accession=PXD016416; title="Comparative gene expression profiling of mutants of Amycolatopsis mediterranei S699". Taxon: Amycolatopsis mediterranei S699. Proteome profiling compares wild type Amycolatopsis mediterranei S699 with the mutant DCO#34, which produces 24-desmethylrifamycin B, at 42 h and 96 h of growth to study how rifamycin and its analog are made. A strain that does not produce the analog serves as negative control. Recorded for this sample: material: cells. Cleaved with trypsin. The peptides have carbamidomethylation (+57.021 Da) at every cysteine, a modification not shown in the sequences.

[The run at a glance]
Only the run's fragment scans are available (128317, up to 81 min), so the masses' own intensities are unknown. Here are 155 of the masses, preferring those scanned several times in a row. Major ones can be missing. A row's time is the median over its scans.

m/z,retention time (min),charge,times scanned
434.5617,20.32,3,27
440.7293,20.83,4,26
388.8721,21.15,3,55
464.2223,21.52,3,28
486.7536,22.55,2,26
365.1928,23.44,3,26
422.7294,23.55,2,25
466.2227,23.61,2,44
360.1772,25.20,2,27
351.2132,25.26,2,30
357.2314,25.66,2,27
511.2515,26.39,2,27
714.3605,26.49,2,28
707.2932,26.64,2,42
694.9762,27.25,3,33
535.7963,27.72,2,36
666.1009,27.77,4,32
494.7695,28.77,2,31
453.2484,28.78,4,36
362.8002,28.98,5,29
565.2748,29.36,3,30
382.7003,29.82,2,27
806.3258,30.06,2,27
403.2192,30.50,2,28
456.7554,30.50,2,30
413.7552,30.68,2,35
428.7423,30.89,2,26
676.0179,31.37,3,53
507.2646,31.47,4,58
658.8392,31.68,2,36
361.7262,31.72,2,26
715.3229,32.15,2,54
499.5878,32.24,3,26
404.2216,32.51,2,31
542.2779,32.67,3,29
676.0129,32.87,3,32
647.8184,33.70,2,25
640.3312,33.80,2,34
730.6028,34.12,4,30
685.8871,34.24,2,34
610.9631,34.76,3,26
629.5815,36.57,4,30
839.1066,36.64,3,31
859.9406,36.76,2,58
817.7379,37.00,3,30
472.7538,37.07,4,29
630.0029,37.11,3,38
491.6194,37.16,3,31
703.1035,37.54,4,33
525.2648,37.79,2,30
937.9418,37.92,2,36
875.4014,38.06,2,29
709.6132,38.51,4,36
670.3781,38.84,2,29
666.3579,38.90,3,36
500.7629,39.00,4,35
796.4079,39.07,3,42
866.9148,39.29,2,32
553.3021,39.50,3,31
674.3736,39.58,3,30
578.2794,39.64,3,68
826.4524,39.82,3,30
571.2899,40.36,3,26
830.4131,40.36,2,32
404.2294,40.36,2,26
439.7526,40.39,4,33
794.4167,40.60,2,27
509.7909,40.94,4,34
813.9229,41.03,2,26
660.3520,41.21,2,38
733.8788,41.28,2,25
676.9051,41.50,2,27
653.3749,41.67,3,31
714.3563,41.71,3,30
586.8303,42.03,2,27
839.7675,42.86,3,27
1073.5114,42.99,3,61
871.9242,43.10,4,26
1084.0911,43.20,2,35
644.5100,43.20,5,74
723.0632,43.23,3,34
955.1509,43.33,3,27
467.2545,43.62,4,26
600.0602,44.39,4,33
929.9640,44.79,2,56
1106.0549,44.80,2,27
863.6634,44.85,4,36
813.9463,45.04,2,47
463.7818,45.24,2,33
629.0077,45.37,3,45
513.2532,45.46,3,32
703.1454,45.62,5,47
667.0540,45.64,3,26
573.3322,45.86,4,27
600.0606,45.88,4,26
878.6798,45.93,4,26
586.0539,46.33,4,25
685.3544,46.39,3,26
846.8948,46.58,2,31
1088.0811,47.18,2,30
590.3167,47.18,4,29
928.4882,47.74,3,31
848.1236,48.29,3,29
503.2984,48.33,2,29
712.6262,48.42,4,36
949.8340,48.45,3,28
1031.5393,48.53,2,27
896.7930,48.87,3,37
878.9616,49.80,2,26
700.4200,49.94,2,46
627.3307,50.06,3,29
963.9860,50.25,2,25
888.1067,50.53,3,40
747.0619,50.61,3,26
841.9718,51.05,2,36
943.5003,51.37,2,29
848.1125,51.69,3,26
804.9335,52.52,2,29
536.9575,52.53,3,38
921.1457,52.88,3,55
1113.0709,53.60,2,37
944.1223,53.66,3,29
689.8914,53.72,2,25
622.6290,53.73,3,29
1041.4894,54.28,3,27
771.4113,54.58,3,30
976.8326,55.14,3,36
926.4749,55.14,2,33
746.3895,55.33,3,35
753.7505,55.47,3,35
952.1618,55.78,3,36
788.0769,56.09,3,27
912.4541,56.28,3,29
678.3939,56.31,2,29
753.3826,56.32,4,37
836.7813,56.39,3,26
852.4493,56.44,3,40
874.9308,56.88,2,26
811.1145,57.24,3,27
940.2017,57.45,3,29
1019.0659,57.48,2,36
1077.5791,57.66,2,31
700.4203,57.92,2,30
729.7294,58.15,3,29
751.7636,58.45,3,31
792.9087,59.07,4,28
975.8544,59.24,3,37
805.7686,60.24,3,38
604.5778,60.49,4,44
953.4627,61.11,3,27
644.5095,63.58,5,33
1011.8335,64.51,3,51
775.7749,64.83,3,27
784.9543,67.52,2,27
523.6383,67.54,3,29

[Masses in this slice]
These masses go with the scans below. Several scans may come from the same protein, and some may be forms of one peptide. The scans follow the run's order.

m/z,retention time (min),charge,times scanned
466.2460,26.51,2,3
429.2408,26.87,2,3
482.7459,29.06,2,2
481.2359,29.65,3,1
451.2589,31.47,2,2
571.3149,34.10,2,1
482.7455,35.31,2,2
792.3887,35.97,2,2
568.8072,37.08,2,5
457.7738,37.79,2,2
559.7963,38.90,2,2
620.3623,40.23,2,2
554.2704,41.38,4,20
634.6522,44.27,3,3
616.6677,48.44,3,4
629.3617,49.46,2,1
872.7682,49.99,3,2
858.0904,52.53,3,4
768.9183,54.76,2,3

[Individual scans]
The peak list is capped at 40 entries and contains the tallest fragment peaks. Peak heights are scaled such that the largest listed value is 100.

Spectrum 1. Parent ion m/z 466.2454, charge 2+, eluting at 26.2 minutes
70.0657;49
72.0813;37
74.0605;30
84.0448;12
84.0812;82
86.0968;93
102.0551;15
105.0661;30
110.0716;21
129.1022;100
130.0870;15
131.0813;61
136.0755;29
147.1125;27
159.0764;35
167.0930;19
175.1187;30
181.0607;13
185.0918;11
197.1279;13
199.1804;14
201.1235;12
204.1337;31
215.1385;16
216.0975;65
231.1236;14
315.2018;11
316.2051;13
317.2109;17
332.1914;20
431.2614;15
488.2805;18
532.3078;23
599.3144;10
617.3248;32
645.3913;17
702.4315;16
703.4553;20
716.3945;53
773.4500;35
Call: SQVELAER, probability 99%
Peak identities: 86.0968: immonium L/I, 216.0975: b2, 716.3945: y6, 72.0813: immonium V, 617.3248: y5, 175.1187: y1, 488.2805: y4, 102.0551: immonium E, 84.0448: immonium E-H2O, 599.3144: y5-H2O

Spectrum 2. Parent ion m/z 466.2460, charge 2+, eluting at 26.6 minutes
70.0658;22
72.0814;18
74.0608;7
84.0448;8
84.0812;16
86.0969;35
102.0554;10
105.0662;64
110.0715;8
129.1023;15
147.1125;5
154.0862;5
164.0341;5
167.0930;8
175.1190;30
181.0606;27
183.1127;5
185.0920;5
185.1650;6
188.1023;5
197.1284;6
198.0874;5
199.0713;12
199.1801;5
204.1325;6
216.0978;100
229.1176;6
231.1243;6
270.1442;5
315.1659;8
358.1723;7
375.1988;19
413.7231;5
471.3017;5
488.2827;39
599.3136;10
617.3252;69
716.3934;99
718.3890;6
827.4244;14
The same precursor as scan 1 and at about the same time. Recurring here: scan 1's b2, y1, y4, y5 and y6.
Call: SQVELAER, probability 99%
Peak identities: 216.0978: b2, 716.3934: y6, 617.3252: y5, 488.2827: y4, 86.0969: immonium L/I, 175.1190: y1, 375.1988: y3, 72.0814: immonium V, 827.4244: y7-NH3, 199.0713: b2-NH3, 102.0554: immonium E, 599.3136: y5-H2O, 84.0448: immonium E-H2O, 315.1659: b3, 358.1723: y3-NH3, 229.1176: int VE, 198.0874: b2-H2O, 413.7231: y7-H2O²⁺, 188.1023: a2

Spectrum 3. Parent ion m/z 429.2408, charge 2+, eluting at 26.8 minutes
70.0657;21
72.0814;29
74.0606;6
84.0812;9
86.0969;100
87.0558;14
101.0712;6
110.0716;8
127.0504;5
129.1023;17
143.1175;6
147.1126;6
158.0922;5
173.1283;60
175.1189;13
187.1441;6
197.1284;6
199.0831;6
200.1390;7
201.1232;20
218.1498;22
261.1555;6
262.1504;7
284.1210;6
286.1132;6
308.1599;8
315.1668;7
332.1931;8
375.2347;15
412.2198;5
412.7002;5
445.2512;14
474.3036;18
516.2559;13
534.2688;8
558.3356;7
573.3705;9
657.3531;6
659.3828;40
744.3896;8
Call: LSNIPDAK, probability 99%
Peak identities: 86.0969: immonium L/I, 173.1283: a2, 218.1498: y2, 70.0657: immonium P, 201.1232: b2, 129.1023: y1-H2O, 87.0558: immonium N, 84.0812: immonium K-NH3, 744.3896: y7, 200.1390: y2-H2O, 315.1668: b3, 147.1126: y1, 657.3531: y6, 412.2198: y4-H2O

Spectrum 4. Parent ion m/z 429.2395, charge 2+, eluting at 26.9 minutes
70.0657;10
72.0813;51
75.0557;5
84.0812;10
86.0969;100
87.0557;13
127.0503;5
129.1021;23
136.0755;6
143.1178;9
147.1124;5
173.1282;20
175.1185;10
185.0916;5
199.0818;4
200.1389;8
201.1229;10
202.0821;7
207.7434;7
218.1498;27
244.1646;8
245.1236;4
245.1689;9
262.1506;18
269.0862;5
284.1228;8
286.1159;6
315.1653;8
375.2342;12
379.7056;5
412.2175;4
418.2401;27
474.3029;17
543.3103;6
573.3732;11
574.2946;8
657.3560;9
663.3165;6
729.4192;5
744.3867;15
The same precursor as scan 3 and at about the same time. Recurring here: scan 3's b2, b3, y1, y2, y6 and y7.
Call: LSNIPDAK, probability 99%
Peak identities: 86.0969: immonium L/I, 218.1498: y2, 129.1021: y1-H2O, 173.1282: a2, 744.3867: y7, 87.0557: immonium N, 201.1229: b2, 70.0657: immonium P, 84.0812: immonium K-NH3, 657.3560: y6, 200.1389: y2-H2O, 315.1653: b3, 284.1228: int PDA, 202.0821: int SN, 543.3103: y5, 147.1124: y1, 412.2175: y4-H2O

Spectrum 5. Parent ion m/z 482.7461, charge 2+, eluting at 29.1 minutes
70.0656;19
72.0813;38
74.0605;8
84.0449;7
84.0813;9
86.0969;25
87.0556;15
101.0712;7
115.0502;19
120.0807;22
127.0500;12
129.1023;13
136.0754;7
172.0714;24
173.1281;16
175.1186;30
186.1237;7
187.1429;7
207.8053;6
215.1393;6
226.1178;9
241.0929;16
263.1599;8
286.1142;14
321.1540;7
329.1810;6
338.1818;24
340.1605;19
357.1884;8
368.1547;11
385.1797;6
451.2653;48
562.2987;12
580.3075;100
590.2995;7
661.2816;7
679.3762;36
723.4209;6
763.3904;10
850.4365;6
Call: GGGNVELYR, probability 99%
Peak identities: 580.3075: y4, 451.2653: y3, 72.0813: immonium V, 679.3762: y5, 175.1186: y1, 86.0969: immonium L/I, 338.1818: y2, 172.0714: b3, 115.0502: b2, 87.0556: a2, 286.1142: b4, 562.2987: y4-H2O, 368.1547: b5-NH3, 357.1884: a5, 321.1540: y2-NH3, 84.0449: immonium E-H2O, 136.0754: immonium Y, 385.1797: b5, 850.4365: y7

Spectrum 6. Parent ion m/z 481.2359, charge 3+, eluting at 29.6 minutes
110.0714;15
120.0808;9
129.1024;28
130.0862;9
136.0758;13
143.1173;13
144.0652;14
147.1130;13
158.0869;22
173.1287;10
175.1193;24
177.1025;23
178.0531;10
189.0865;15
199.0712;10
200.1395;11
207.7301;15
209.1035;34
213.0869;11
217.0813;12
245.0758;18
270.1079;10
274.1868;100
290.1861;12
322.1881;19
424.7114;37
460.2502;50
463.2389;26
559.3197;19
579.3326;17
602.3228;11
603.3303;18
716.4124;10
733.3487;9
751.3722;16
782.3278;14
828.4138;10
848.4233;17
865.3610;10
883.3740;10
Call: AHITEDDTVADVR, probability 99%
Peak identities: 274.1868: y2, 460.2502: y4, 209.1035: b2, 175.1193: y1, 322.1881: b3, 559.3197: y5, 110.0714: immonium H, 782.3278: b7, 883.3740: b8, 865.3610: b8-H2O

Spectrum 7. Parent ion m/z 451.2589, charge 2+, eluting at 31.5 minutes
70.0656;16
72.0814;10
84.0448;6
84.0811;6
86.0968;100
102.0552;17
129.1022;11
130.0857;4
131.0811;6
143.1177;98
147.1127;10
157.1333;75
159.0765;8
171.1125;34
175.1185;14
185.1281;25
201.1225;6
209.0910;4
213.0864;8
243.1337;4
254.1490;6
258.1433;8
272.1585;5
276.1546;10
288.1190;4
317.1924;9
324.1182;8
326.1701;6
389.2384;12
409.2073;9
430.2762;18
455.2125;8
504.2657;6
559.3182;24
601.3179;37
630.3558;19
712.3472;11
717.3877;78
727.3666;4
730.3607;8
Call: ALSAELAAR, probability 99%
Peak identities: 86.0968: immonium L/I, 717.3877: y7, 157.1333: a2, 185.1281: b2, 559.3182: y5, 630.3558: y6, 430.2762: y4, 102.0552: immonium E, 175.1185: y1, 317.1924: y3, 159.0765: int SA, 131.0811: int SA-CO, 84.0448: immonium E-H2O, 254.1490: b3-H2O, 201.1225: int LS, 272.1585: b3, 288.1190: int SAE, 243.1337: int EL
Probably mixed in: GLEPDLEK/2 at m/z 450.74, with 147.1127: y1, 171.1125: b2, 276.1546: y2, 389.2384: y3, 504.2657: y4, 601.3179: y5, 730.3607: y6

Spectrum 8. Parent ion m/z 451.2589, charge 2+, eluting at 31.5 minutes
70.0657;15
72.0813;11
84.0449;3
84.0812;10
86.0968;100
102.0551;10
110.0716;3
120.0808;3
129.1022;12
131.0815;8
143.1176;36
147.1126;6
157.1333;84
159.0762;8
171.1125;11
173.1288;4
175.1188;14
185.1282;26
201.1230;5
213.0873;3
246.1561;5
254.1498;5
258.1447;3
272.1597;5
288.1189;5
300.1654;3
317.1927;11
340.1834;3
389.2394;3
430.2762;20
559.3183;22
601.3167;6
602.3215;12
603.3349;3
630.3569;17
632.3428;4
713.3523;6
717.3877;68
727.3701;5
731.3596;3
Same precursor as scan 7 and at about the same time. Recurring here: that scan's b2, b3, y1, y3, y4, y5, y6 and y7.
Call: ALSAELAAR, probability 99%
Peak identities: 86.0968: immonium L/I, 157.1333: a2, 717.3877: y7, 185.1282: b2, 559.3183: y5, 430.2762: y4, 630.3569: y6, 175.1188: y1, 317.1927: y3, 102.0551: immonium E, 131.0815: int SA-CO, 159.0762: int SA, 254.1498: b3-H2O, 246.1561: y2, 201.1230: int LS, 288.1189: int SAE, 272.1597: b3, 173.1288: int LS-CO, 84.0449: immonium E-H2O, 300.1654: y3-NH3

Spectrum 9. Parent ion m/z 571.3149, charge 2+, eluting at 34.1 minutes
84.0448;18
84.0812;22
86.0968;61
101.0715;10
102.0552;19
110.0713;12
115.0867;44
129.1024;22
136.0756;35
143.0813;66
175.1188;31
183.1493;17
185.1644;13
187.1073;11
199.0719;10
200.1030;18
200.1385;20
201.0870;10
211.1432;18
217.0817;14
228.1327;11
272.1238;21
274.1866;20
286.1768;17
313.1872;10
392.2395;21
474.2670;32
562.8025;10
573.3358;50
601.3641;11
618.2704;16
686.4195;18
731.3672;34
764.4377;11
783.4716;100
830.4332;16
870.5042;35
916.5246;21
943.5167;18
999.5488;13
Call: AAESPIVAEVR, probability 99%
Peak identities: 783.4716: y7, 143.0813: b2, 86.0968: immonium L/I, 573.3358: y5, 115.0867: a2, 870.5042: y8, 474.2670: y4, 175.1188: y1, 392.2395: y7²⁺, 272.1238: b3, 274.1866: y2, 102.0552: immonium E, 686.4195: y6, 211.1432: int PI, 84.0448: immonium E-H2O, 183.1493: int PI-CO, 217.0817: int ES, 999.5488: y9, 199.0719: int ES-H2O, 201.0870: int AE, 562.8025: precursor-NH3²⁺

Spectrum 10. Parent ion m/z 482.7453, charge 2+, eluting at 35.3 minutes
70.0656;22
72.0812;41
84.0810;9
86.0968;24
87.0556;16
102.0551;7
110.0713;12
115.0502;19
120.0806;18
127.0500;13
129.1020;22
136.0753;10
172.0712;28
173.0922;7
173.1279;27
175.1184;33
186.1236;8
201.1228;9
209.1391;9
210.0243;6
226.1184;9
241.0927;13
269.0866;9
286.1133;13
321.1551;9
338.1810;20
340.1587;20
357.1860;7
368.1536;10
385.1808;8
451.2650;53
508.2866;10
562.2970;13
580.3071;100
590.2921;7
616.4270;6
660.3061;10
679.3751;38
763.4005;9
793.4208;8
The same precursor as scan 5, but 6 min later. Shared peaks include scan 5's b3, b4, b5, y1, y2, y3, y4 and y5.
Call: GGGNVELYR, probability 99%
Peak identities: 580.3071: y4, 451.2650: y3, 72.0812: immonium V, 679.3751: y5, 175.1184: y1, 172.0712: b3, 86.0968: immonium L/I, 338.1810: y2, 115.0502: b2, 87.0556: a2, 286.1133: b4, 562.2970: y4-H2O, 368.1536: b5-NH3, 136.0753: immonium Y, 321.1551: y2-NH3, 269.0866: b4-NH3, 385.1808: b5, 793.4208: y6, 357.1860: a5, 102.0551: immonium E

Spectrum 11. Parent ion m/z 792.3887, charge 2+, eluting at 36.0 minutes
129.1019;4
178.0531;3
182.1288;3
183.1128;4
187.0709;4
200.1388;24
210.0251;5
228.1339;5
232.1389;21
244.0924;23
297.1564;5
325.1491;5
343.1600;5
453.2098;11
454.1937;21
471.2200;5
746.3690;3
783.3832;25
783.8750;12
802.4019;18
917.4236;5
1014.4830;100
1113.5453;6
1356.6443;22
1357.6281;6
Call: QVGGEVPDGAEVVDGR, probability 90%
Peak identities: 1014.4830: y10, 783.3832: precursor-H2O²⁺, 200.1388: a2, 244.0924: int GGE, 1356.6443: y14, 232.1389: y2, 454.1937: b5-NH3, 802.4019: y8, 783.8750: precursor-NH3²⁺, 453.2098: b5-H2O, 1113.5453: y11, 325.1491: b4-NH3, 471.2200: b5, 228.1339: b2, 343.1600: int VGGE, 917.4236: y9, 187.0709: int GE

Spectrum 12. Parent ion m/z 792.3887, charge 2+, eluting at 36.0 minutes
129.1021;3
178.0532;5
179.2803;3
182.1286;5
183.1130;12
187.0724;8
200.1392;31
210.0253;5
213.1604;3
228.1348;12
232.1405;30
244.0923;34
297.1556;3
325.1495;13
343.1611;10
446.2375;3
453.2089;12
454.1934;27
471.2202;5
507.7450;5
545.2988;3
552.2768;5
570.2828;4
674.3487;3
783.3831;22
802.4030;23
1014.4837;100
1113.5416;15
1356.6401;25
The same precursor as scan 11 and at about the same time. Shared peaks include that scan's b2, b5, y2, y8, y10, y11 and y14.
Call: QVGGEVPDGAEVVDGR, probability 99%
Peak identities: 1014.4837: y10, 244.0923: int GGE, 200.1392: a2, 232.1405: y2, 454.1934: b5-NH3, 1356.6401: y14, 802.4030: y8, 783.3831: precursor-H2O²⁺, 1113.5416: y11, 325.1495: b4-NH3, 453.2089: b5-H2O, 228.1348: b2, 343.1611: int VGGE, 187.0724: int GE, 471.2202: b5, 507.7450: y10²⁺, 552.2768: b6-H2O, 570.2828: b6, 545.2988: y5, 446.2375: y4, 674.3487: y6

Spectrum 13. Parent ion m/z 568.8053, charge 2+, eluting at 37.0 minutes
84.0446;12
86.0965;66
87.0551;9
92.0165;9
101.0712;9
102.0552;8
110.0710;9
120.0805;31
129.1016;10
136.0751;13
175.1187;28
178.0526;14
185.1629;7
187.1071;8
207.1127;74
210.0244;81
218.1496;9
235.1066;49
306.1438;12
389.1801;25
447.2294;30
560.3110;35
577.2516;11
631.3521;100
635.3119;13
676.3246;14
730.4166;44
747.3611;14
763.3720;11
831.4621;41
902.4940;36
Call: SFATVAITGNR, probability 99%
Peak identities: 631.3521: y6, 207.1127: a2, 86.0965: immonium L/I, 235.1066: b2, 730.4166: y7, 831.4621: y8, 902.4940: y9, 560.3110: y5, 120.0805: immonium F, 447.2294: y4, 175.1187: y1, 389.1801: b4-H2O, 306.1438: b3, 87.0551: immonium N

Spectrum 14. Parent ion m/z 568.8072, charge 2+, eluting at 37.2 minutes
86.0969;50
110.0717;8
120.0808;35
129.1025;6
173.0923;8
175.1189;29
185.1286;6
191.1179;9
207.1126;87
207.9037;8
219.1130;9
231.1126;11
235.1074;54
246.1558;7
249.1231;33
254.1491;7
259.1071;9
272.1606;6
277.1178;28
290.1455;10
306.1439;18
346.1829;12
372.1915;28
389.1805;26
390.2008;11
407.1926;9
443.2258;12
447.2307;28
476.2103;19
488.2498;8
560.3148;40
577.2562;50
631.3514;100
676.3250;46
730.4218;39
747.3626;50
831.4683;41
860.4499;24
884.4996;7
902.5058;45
The same precursor as scan 13 and at about the same time. Recurring here: that scan's b3, y1, y4, y5, y6, y7, y8 and y9.
Call: SFATVAITGNR, probability 99%
Peak identities: 631.3514: y6, 207.1126: a2, 235.1074: b2, 86.0969: immonium L/I, 902.5058: y9, 831.4683: y8, 560.3148: y5, 730.4218: y7, 120.0808: immonium F, 175.1189: y1, 447.2307: y4, 389.1805: b4-H2O, 306.1439: b3, 346.1829: y3, 407.1926: b4, 191.1179: int FA-CO, 219.1130: int FA, 488.2498: b5-H2O, 173.0923: int AT, 254.1491: int ATV-H2O, 884.4996: y9-H2O, 272.1606: int ATV, 185.1286: int AI
Probably mixed in: EFLAVTGEDR/2 at m/z 568.78, with 277.1178: b2, 290.1455: y2, 390.2008: b3, 476.2103: y4, 577.2562: y5, 676.3250: y6, 747.3626: y7, 860.4499: y8

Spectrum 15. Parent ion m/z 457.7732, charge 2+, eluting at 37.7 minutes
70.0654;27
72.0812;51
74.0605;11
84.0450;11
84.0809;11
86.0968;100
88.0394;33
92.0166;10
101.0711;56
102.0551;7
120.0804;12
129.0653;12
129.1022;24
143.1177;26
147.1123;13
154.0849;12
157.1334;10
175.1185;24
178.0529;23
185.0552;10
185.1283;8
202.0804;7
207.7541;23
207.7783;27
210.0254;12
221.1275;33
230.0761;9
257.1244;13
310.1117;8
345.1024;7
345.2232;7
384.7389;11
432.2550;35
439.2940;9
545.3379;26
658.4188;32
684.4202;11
Call: GAQLLSGLR, probability 99%
Peak identities: 86.0968: immonium L/I, 101.0711: a2, 432.2550: y4, 658.4188: y6, 545.3379: y5, 175.1185: y1, 257.1244: b3, 129.0653: b2, 384.7389: y7-H2O²⁺, 84.0450: immonium Q-NH3, 345.2232: y3

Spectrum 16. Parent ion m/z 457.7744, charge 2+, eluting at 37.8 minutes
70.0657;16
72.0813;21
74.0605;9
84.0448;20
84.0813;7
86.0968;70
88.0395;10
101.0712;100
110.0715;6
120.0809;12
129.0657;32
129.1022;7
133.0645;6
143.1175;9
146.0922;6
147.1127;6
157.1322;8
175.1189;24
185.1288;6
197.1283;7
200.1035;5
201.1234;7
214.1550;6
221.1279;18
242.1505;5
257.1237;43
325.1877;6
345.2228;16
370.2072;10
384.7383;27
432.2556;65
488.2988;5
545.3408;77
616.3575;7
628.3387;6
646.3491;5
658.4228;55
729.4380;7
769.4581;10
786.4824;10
Same precursor as scan 15 and at about the same time. The peaks in common include scan 15's b2, b3, y1, y3, y4, y5 and y6.
Call: GAQLLSGLR, probability 99%
Peak identities: 101.0712: a2, 545.3408: y5, 86.0968: immonium L/I, 432.2556: y4, 658.4228: y6, 257.1237: b3, 129.0657: b2, 384.7383: y7-H2O²⁺, 175.1189: y1, 84.0448: immonium Q-NH3, 345.2228: y3, 370.2072: b4, 786.4824: y7, 769.4581: y7-NH3, 201.1234: int LS, 214.1550: int QL-CO, 242.1505: int QL, 200.1035: int AQ

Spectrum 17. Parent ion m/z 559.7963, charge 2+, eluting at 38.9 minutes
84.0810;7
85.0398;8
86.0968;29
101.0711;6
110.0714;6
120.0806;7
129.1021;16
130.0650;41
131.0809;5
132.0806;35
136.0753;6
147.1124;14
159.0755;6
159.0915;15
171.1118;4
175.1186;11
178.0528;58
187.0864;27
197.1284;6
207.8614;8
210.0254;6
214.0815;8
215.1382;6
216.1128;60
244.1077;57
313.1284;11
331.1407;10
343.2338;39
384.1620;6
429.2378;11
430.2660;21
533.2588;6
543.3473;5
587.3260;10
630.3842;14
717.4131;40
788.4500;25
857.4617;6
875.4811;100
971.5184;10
Call: GWSASSLSPVK, probability 99%
Peak identities: 875.4811: y9, 216.1128: a2, 244.1077: b2, 717.4131: y7, 343.2338: y3, 86.0968: immonium L/I, 788.4500: y8, 430.2660: y4, 129.1021: y1-H2O, 159.0915: immonium W, 147.1124: y1, 630.3842: y6, 429.2378: y9-H2O²⁺, 313.1284: b3-H2O, 331.1407: b3, 84.0810: immonium K-NH3, 159.0755: int SA, 384.1620: b4-H2O, 197.1284: int PV, 131.0809: int SA-CO, 543.3473: y5

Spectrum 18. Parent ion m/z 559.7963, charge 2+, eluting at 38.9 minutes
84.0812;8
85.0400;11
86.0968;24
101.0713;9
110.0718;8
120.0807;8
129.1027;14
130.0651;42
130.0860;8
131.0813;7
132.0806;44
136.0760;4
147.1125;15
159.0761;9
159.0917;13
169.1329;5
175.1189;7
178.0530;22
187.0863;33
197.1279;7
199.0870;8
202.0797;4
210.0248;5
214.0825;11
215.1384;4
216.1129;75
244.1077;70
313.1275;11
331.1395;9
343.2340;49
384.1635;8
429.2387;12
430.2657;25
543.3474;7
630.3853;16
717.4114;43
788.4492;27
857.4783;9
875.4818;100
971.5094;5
The same precursor as scan 17 and at about the same time. Shared peaks include scan 17's y1, y3, y4, y5, y6, y7, y8 and y9.
Call: GWSASSLSPVK, probability 99%
Peak identities: 875.4818: y9, 216.1129: a2, 244.1077: b2, 343.2340: y3, 717.4114: y7, 788.4492: y8, 430.2657: y4, 86.0968: immonium L/I, 630.3853: y6, 147.1125: y1, 129.1027: y1-H2O, 159.0917: immonium W, 429.2387: y9-H2O²⁺, 313.1275: b3-H2O, 331.1395: b3, 159.0761: int SA, 857.4783: y9-H2O, 384.1635: b4-H2O, 84.0812: immonium K-NH3, 130.0860: y1-NH3, 543.3474: y5, 197.1279: int PV, 131.0813: int SA-CO, 169.1329: int PV-CO

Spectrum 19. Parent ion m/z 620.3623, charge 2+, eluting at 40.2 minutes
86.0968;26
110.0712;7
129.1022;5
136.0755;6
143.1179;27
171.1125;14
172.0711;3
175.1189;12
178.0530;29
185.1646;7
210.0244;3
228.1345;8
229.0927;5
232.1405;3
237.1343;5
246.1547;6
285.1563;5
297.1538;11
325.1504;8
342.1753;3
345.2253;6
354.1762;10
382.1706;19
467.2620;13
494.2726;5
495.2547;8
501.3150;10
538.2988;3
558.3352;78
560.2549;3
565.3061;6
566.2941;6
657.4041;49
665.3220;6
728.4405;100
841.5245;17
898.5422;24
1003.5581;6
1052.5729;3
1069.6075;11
Call: GLGNGLAVGGVVAR, probability 99%
Peak identities: 728.4405: y8, 558.3352: y6, 657.4041: y7, 143.1179: a2, 86.0968: immonium L/I, 898.5422: y10, 382.1706: b5-NH3, 841.5245: y9, 171.1125: b2, 175.1189: y1, 1069.6075: y12, 501.3150: y5, 495.2547: b6-NH3, 325.1504: b4-NH3, 228.1345: b3, 566.2941: b7-NH3, 565.3061: b7-H2O, 246.1547: y2, 345.2253: y3, 229.0927: int GNG, 494.2726: b6-H2O, 285.1563: int LGN, 172.0711: int GN, 342.1753: b4, 1052.5729: y12-NH3

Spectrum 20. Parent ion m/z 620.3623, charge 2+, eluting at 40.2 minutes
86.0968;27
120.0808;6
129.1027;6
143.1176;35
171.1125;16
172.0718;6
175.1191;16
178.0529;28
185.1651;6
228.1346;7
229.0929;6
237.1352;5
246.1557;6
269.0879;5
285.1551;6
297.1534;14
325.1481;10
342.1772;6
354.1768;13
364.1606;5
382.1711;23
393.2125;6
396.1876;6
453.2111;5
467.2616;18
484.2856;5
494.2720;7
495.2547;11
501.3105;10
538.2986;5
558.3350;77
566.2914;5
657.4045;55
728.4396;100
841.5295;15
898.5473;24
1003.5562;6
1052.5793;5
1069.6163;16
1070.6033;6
Same precursor as scan 19 and at about the same time. Shared peaks include scan 19's y2, y5, y6, y7, y8, y9, y10 and y12.
Call: GLGNGLAVGGVVAR, probability 99%
Peak identities: 728.4396: y8, 558.3350: y6, 657.4045: y7, 143.1176: a2, 86.0968: immonium L/I, 898.5473: y10, 382.1711: b5-NH3, 171.1125: b2, 1069.6163: y12, 175.1191: y1, 841.5295: y9, 495.2547: b6-NH3, 501.3105: y5, 325.1481: b4-NH3, 228.1346: b3, 494.2720: b6-H2O, 246.1557: y2, 285.1551: int LGN, 342.1772: b4, 172.0718: int GN, 229.0929: int GNG, 1052.5793: y12-NH3, 484.2856: y5-NH3, 566.2914: b7-NH3

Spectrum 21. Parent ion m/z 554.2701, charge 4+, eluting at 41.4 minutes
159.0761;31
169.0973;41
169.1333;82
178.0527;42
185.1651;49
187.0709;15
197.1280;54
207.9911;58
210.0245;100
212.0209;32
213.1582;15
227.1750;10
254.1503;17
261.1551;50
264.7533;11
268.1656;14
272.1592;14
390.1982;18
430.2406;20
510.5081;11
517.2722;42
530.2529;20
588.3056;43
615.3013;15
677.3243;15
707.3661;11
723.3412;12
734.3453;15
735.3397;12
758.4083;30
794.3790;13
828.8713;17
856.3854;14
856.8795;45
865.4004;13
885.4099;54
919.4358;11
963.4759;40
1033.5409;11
Call: unknown

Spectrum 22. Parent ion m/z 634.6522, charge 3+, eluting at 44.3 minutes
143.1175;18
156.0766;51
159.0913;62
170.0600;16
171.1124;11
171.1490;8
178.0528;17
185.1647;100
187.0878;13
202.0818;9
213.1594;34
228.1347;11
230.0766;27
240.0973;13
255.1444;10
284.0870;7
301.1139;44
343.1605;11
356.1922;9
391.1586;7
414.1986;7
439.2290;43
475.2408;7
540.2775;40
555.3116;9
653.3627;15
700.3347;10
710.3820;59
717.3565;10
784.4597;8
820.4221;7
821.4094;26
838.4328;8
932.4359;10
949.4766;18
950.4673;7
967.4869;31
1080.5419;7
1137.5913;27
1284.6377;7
Call: unassigned

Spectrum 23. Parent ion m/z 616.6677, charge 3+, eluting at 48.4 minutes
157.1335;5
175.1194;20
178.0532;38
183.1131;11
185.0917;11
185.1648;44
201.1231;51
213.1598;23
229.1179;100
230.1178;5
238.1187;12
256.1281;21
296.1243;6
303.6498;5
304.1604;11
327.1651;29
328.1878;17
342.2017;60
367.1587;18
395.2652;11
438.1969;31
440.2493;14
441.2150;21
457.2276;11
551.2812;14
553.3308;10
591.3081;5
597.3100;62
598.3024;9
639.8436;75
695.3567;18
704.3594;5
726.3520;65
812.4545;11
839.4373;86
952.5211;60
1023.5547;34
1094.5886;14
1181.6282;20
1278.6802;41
Call: IDLVEPSAALLEGVHER, probability 99%
Peak identities: 229.1179: b2, 839.4373: y7, 639.8436: y12²⁺, 726.3520: y6, 597.3100: y5, 342.2017: b3, 952.5211: y8, 201.1231: a2, 185.1648: int LV-CO, 1278.6802: y12, 1023.5547: y9, 327.1651: int PSAA, 213.1598: int LV, 441.2150: y3, 256.1281: int PSA, 175.1194: y1, 1181.6282: y11, 695.3567: y13-H2O²⁺, 328.1878: int DLV, 1094.5886: y10, 440.2493: int PSAAL, 238.1187: int PSA-H2O, 457.2276: int DLVE, 185.0917: int PS, 304.1604: y2, 553.3308: int PSAALL, 704.3594: y13²⁺

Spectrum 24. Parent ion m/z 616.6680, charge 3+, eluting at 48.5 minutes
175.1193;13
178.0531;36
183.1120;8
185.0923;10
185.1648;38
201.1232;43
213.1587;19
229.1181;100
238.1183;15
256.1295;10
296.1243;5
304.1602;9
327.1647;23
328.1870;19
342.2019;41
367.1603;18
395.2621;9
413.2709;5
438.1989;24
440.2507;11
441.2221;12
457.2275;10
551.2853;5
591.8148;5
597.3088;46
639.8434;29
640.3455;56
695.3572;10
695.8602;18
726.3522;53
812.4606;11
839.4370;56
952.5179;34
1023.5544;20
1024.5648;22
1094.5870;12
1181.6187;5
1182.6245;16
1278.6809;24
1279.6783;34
Same precursor as scan 23 and at about the same time. The peaks in common include scan 23's y6, y7, y8, y9, y10, y11, y12 and y12²⁺.
Call: IDLVEPSAALLEGVHER, probability 99%
Peak identities: 229.1181: b2, 839.4370: y7, 726.3522: y6, 597.3088: y5, 201.1232: a2, 342.2019: b3, 185.1648: int LV-CO, 952.5179: y8, 1279.6783: y12 iso1, 639.8434: y12²⁺, 1278.6809: y12, 327.1647: int PSAA, 1024.5648: y9 iso1, 1023.5544: y9, 213.1587: int LV, 328.1870: int DLV, 695.8602: y13-NH3²⁺, 238.1183: int PSA-H2O, 175.1193: y1, 1094.5870: y10, 441.2221: y3, 440.2507: int PSAAL, 695.3572: y13-H2O²⁺, 256.1295: int PSA, 185.0923: int PS, 457.2275: int DLVE, 304.1602: y2, 1181.6187: y11

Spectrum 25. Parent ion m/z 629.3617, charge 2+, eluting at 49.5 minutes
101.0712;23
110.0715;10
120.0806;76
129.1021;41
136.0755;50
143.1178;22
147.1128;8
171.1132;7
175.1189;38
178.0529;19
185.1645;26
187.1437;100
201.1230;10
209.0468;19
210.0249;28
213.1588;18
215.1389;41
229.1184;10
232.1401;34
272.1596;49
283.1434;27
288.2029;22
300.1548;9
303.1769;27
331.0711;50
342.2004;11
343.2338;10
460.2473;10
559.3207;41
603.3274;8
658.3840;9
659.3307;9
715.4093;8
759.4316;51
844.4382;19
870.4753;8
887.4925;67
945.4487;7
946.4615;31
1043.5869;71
Call: TLGVQTVVLDGR, probability 99%
Peak identities: 187.1437: a2, 1043.5869: y10, 887.4925: y8, 759.4316: y7, 272.1596: b3, 215.1389: b2, 559.3207: y5, 175.1189: y1, 232.1401: y2, 185.1645: int VL-CO, 101.0712: immonium Q, 143.1178: int LG-CO, 213.1588: int VL, 460.2473: y4, 229.1184: int LD, 201.1230: int TV, 658.3840: y6, 870.4753: y8-NH3, 171.1132: int LG

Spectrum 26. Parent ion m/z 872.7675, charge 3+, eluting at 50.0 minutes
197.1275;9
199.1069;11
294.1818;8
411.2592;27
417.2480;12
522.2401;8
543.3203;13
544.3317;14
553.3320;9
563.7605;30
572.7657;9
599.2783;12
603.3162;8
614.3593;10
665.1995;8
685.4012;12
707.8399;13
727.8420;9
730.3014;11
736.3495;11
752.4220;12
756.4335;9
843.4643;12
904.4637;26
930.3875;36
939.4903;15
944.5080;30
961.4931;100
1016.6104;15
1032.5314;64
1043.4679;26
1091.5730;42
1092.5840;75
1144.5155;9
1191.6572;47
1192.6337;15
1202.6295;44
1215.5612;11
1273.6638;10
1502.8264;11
Call: SGDRDQAAELTAQAGLAGSTLADELR, probability 99%
Peak identities: 961.4931: y9, 1032.5314: y10, 1202.6295: y12, 930.3875: b9, 563.7605: b11-H2O²⁺, 1043.4679: b10, 904.4637: y8, 707.8399: b14²⁺, 599.2783: b12-H2O²⁺, 417.2480: y3, 736.3495: b15²⁺, 730.3014: b7, 1215.5612: b12, 1273.6638: y13, 572.7657: b11²⁺, 1144.5155: b11, 727.8420: b15-NH3²⁺, 603.3162: y5, 522.2401: b10²⁺

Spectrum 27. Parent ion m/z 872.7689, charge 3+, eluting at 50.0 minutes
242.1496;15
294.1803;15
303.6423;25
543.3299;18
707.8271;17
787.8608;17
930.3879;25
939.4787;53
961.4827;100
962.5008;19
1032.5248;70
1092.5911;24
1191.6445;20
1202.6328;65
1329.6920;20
The same precursor as scan 26 and at about the same time. The peaks in common include scan 26's b9, b14²⁺, y9, y10 and y12.
Call: SGDRDQAAELTAQAGLAGSTLADELR, probability 60%
Peak identities: 961.4827: y9, 1032.5248: y10, 1202.6328: y12, 930.3879: b9, 707.8271: b14²⁺, 242.1496: int AGL

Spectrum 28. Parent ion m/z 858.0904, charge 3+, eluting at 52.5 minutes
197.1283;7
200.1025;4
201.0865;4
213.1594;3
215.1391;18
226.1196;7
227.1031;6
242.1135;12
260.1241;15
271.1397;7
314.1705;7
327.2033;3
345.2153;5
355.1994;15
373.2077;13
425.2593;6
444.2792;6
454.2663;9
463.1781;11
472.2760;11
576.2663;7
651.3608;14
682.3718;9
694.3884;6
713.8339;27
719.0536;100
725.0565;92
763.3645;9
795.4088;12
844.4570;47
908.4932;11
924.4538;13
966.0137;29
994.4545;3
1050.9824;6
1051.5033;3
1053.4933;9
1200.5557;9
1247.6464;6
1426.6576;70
Call: TGTLVLAEFDVPEFEEGSPEHLR, probability 99%
Peak identities: 1426.6576: y12, 713.8339: y12²⁺, 260.1241: b3, 355.1994: b4-H2O, 651.3608: y5, 924.4538: y8, 373.2077: b4, 242.1135: b3-H2O, 795.4088: y7, 463.1781: int AEFD, 472.2760: b5, 1200.5557: y10, 763.3645: y13²⁺, 1053.4933: y9, 454.2663: b5-H2O, 314.1705: int LAE, 444.2792: a5, 425.2593: y3, 345.2153: a4, 994.4545: y17²⁺

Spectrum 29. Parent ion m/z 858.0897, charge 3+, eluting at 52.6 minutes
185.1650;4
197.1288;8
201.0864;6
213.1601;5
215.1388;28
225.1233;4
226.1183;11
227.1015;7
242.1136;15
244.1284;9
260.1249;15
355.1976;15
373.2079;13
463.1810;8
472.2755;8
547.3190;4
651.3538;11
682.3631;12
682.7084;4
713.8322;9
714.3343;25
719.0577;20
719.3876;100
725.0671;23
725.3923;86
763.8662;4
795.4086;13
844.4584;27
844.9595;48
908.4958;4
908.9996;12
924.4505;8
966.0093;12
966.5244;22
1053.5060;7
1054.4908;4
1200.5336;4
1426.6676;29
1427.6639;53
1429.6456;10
The same precursor as scan 28 and at about the same time. Recurring here: scan 28's b3, b4, b5, y5, y7, y8, y12 and y12²⁺.
Call: TGTLVLAEFDVPEFEEGSPEHLR, probability 90%
Peak identities: 1426.6676: y12, 260.1249: b3, 355.1976: b4-H2O, 242.1136: b3-H2O, 795.4086: y7, 373.2079: b4, 651.3538: y5, 713.8322: y12²⁺, 924.4505: y8, 472.2755: b5, 463.1810: int AEFD

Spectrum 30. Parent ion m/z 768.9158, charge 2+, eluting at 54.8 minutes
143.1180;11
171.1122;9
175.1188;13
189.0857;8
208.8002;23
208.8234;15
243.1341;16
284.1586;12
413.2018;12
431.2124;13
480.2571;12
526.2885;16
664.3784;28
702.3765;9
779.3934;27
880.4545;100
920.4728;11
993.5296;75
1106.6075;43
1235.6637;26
Call: TSIELLTDALAAYR, probability 99%
Peak identities: 880.4545: y8, 993.5296: y9, 1106.6075: y10, 664.3784: y6, 779.3934: y7, 1235.6637: y11, 526.2885: b5-H2O, 243.1341: int IE, 175.1188: y1, 431.2124: b4, 284.1586: b3-H2O, 413.2018: b4-H2O, 480.2571: y4, 189.0857: b2

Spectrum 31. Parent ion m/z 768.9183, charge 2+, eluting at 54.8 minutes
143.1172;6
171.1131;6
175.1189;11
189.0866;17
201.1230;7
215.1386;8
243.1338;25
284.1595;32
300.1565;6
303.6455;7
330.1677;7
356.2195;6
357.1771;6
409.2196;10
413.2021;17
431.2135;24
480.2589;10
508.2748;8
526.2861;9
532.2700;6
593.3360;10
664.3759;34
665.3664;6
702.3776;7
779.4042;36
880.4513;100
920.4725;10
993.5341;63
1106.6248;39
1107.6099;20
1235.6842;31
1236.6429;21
The same precursor as scan 30 and at about the same time. Shared peaks include that scan's b4, y1, y4, y6, y7, y8, y9 and y10.
Call: TSIELLTDALAAYR, probability 99%
Peak identities: 880.4513: y8, 993.5341: y9, 1106.6248: y10, 779.4042: y7, 664.3759: y6, 284.1595: b3-H2O, 243.1338: int IE, 431.2135: b4, 413.2021: b4-H2O, 189.0866: b2, 175.1189: y1, 409.2196: y3, 480.2589: y4, 593.3360: y5, 526.2861: b5-H2O, 215.1386: int LT, 201.1230: int SI, 330.1677: int SIE, 300.1565: int DAL, 356.2195: int IEL

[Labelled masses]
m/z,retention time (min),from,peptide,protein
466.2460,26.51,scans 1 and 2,SQVELAER,alanine--glyoxylate transaminase (A0A9R0NQC7)
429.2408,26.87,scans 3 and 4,LSNIPDAK,alanine--glyoxylate transaminase (A0A9R0NQC7)
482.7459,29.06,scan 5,GGGNVELYR,Methyltransferase domain-containing protein (A0A9R0PDF1)
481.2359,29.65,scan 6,AHITEDDTVADVR,Organophosphate acid anhydrase (A0A9R0P098)
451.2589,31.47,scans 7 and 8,ALSAELAAR,Methyltransferase domain-containing protein (A0A9R0PDF1)
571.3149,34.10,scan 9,AAESPIVAEVR,alanine--glyoxylate transaminase (A0A9R0NQC7)
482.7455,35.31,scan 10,GGGNVELYR,Methyltransferase domain-containing protein (A0A9R0PDF1)
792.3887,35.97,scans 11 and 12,QVGGEVPDGAEVVDGR,Organophosphate acid anhydrase (A0A9R0P098)
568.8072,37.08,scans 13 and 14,SFATVAITGNR,alanine--glyoxylate transaminase (A0A9R0NQC7)
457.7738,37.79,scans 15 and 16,GAQLLSGLR,alanine--glyoxylate transaminase (A0A9R0NQC7)
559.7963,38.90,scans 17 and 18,GWSASSLSPVK,alanine--glyoxylate transaminase (A0A9R0NQC7)
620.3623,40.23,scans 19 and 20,GLGNGLAVGGVVAR,alanine--glyoxylate transaminase (A0A9R0NQC7)
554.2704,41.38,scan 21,not assigned,-
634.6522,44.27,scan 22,not assigned,-
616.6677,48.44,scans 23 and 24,IDLVEPSAALLEGVHER,Methyltransferase domain-containing protein (A0A9R0PDF1)
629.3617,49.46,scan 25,TLGVQTVVLDGR,Organophosphate acid anhydrase (A0A9R0P098)
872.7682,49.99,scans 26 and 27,SGDRDQAAELTAQAGLAGSTLADELR,Methyltransferase domain-containing protein (A0A9R0PDF1)
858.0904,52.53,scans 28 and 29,TGTLVLAEFDVPEFEEGSPEHLR,Methyltransferase domain-containing protein (A0A9R0PDF1)
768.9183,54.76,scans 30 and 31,TSIELLTDALAAYR,Methyltransferase domain-containing protein (A0A9R0PDF1)

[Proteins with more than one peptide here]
- Scans 1, 2, 3, 4, 9, 13, 14, 15, 16, 17, 18, 19 and 20: 7 peptides of alanine--glyoxylate transaminase (RAM_00975, A0A9R0NQC7). These scans cover residues 85-92, 96-103, 141-162, 274-287 and 332-351 of its 430 residues.
- Scans 5, 7, 8, 10, 23, 24, 26, 28, 29, 30 and 31: 6 peptides of Methyltransferase domain-containing protein (RAM_47910, A0A9R0PDF1). These scans cover residues 2-41, 65-82, 116-132 and 182-204 of its 283 residues. Scan 27 may belong here too.
- Scans 6, 11, 12 and 25: 3 peptides of Organophosphate acid anhydrase (RAM_27240, A0A9R0P098). These scans cover residues 17-28, 32-47 and 91-103 of its 405 residues.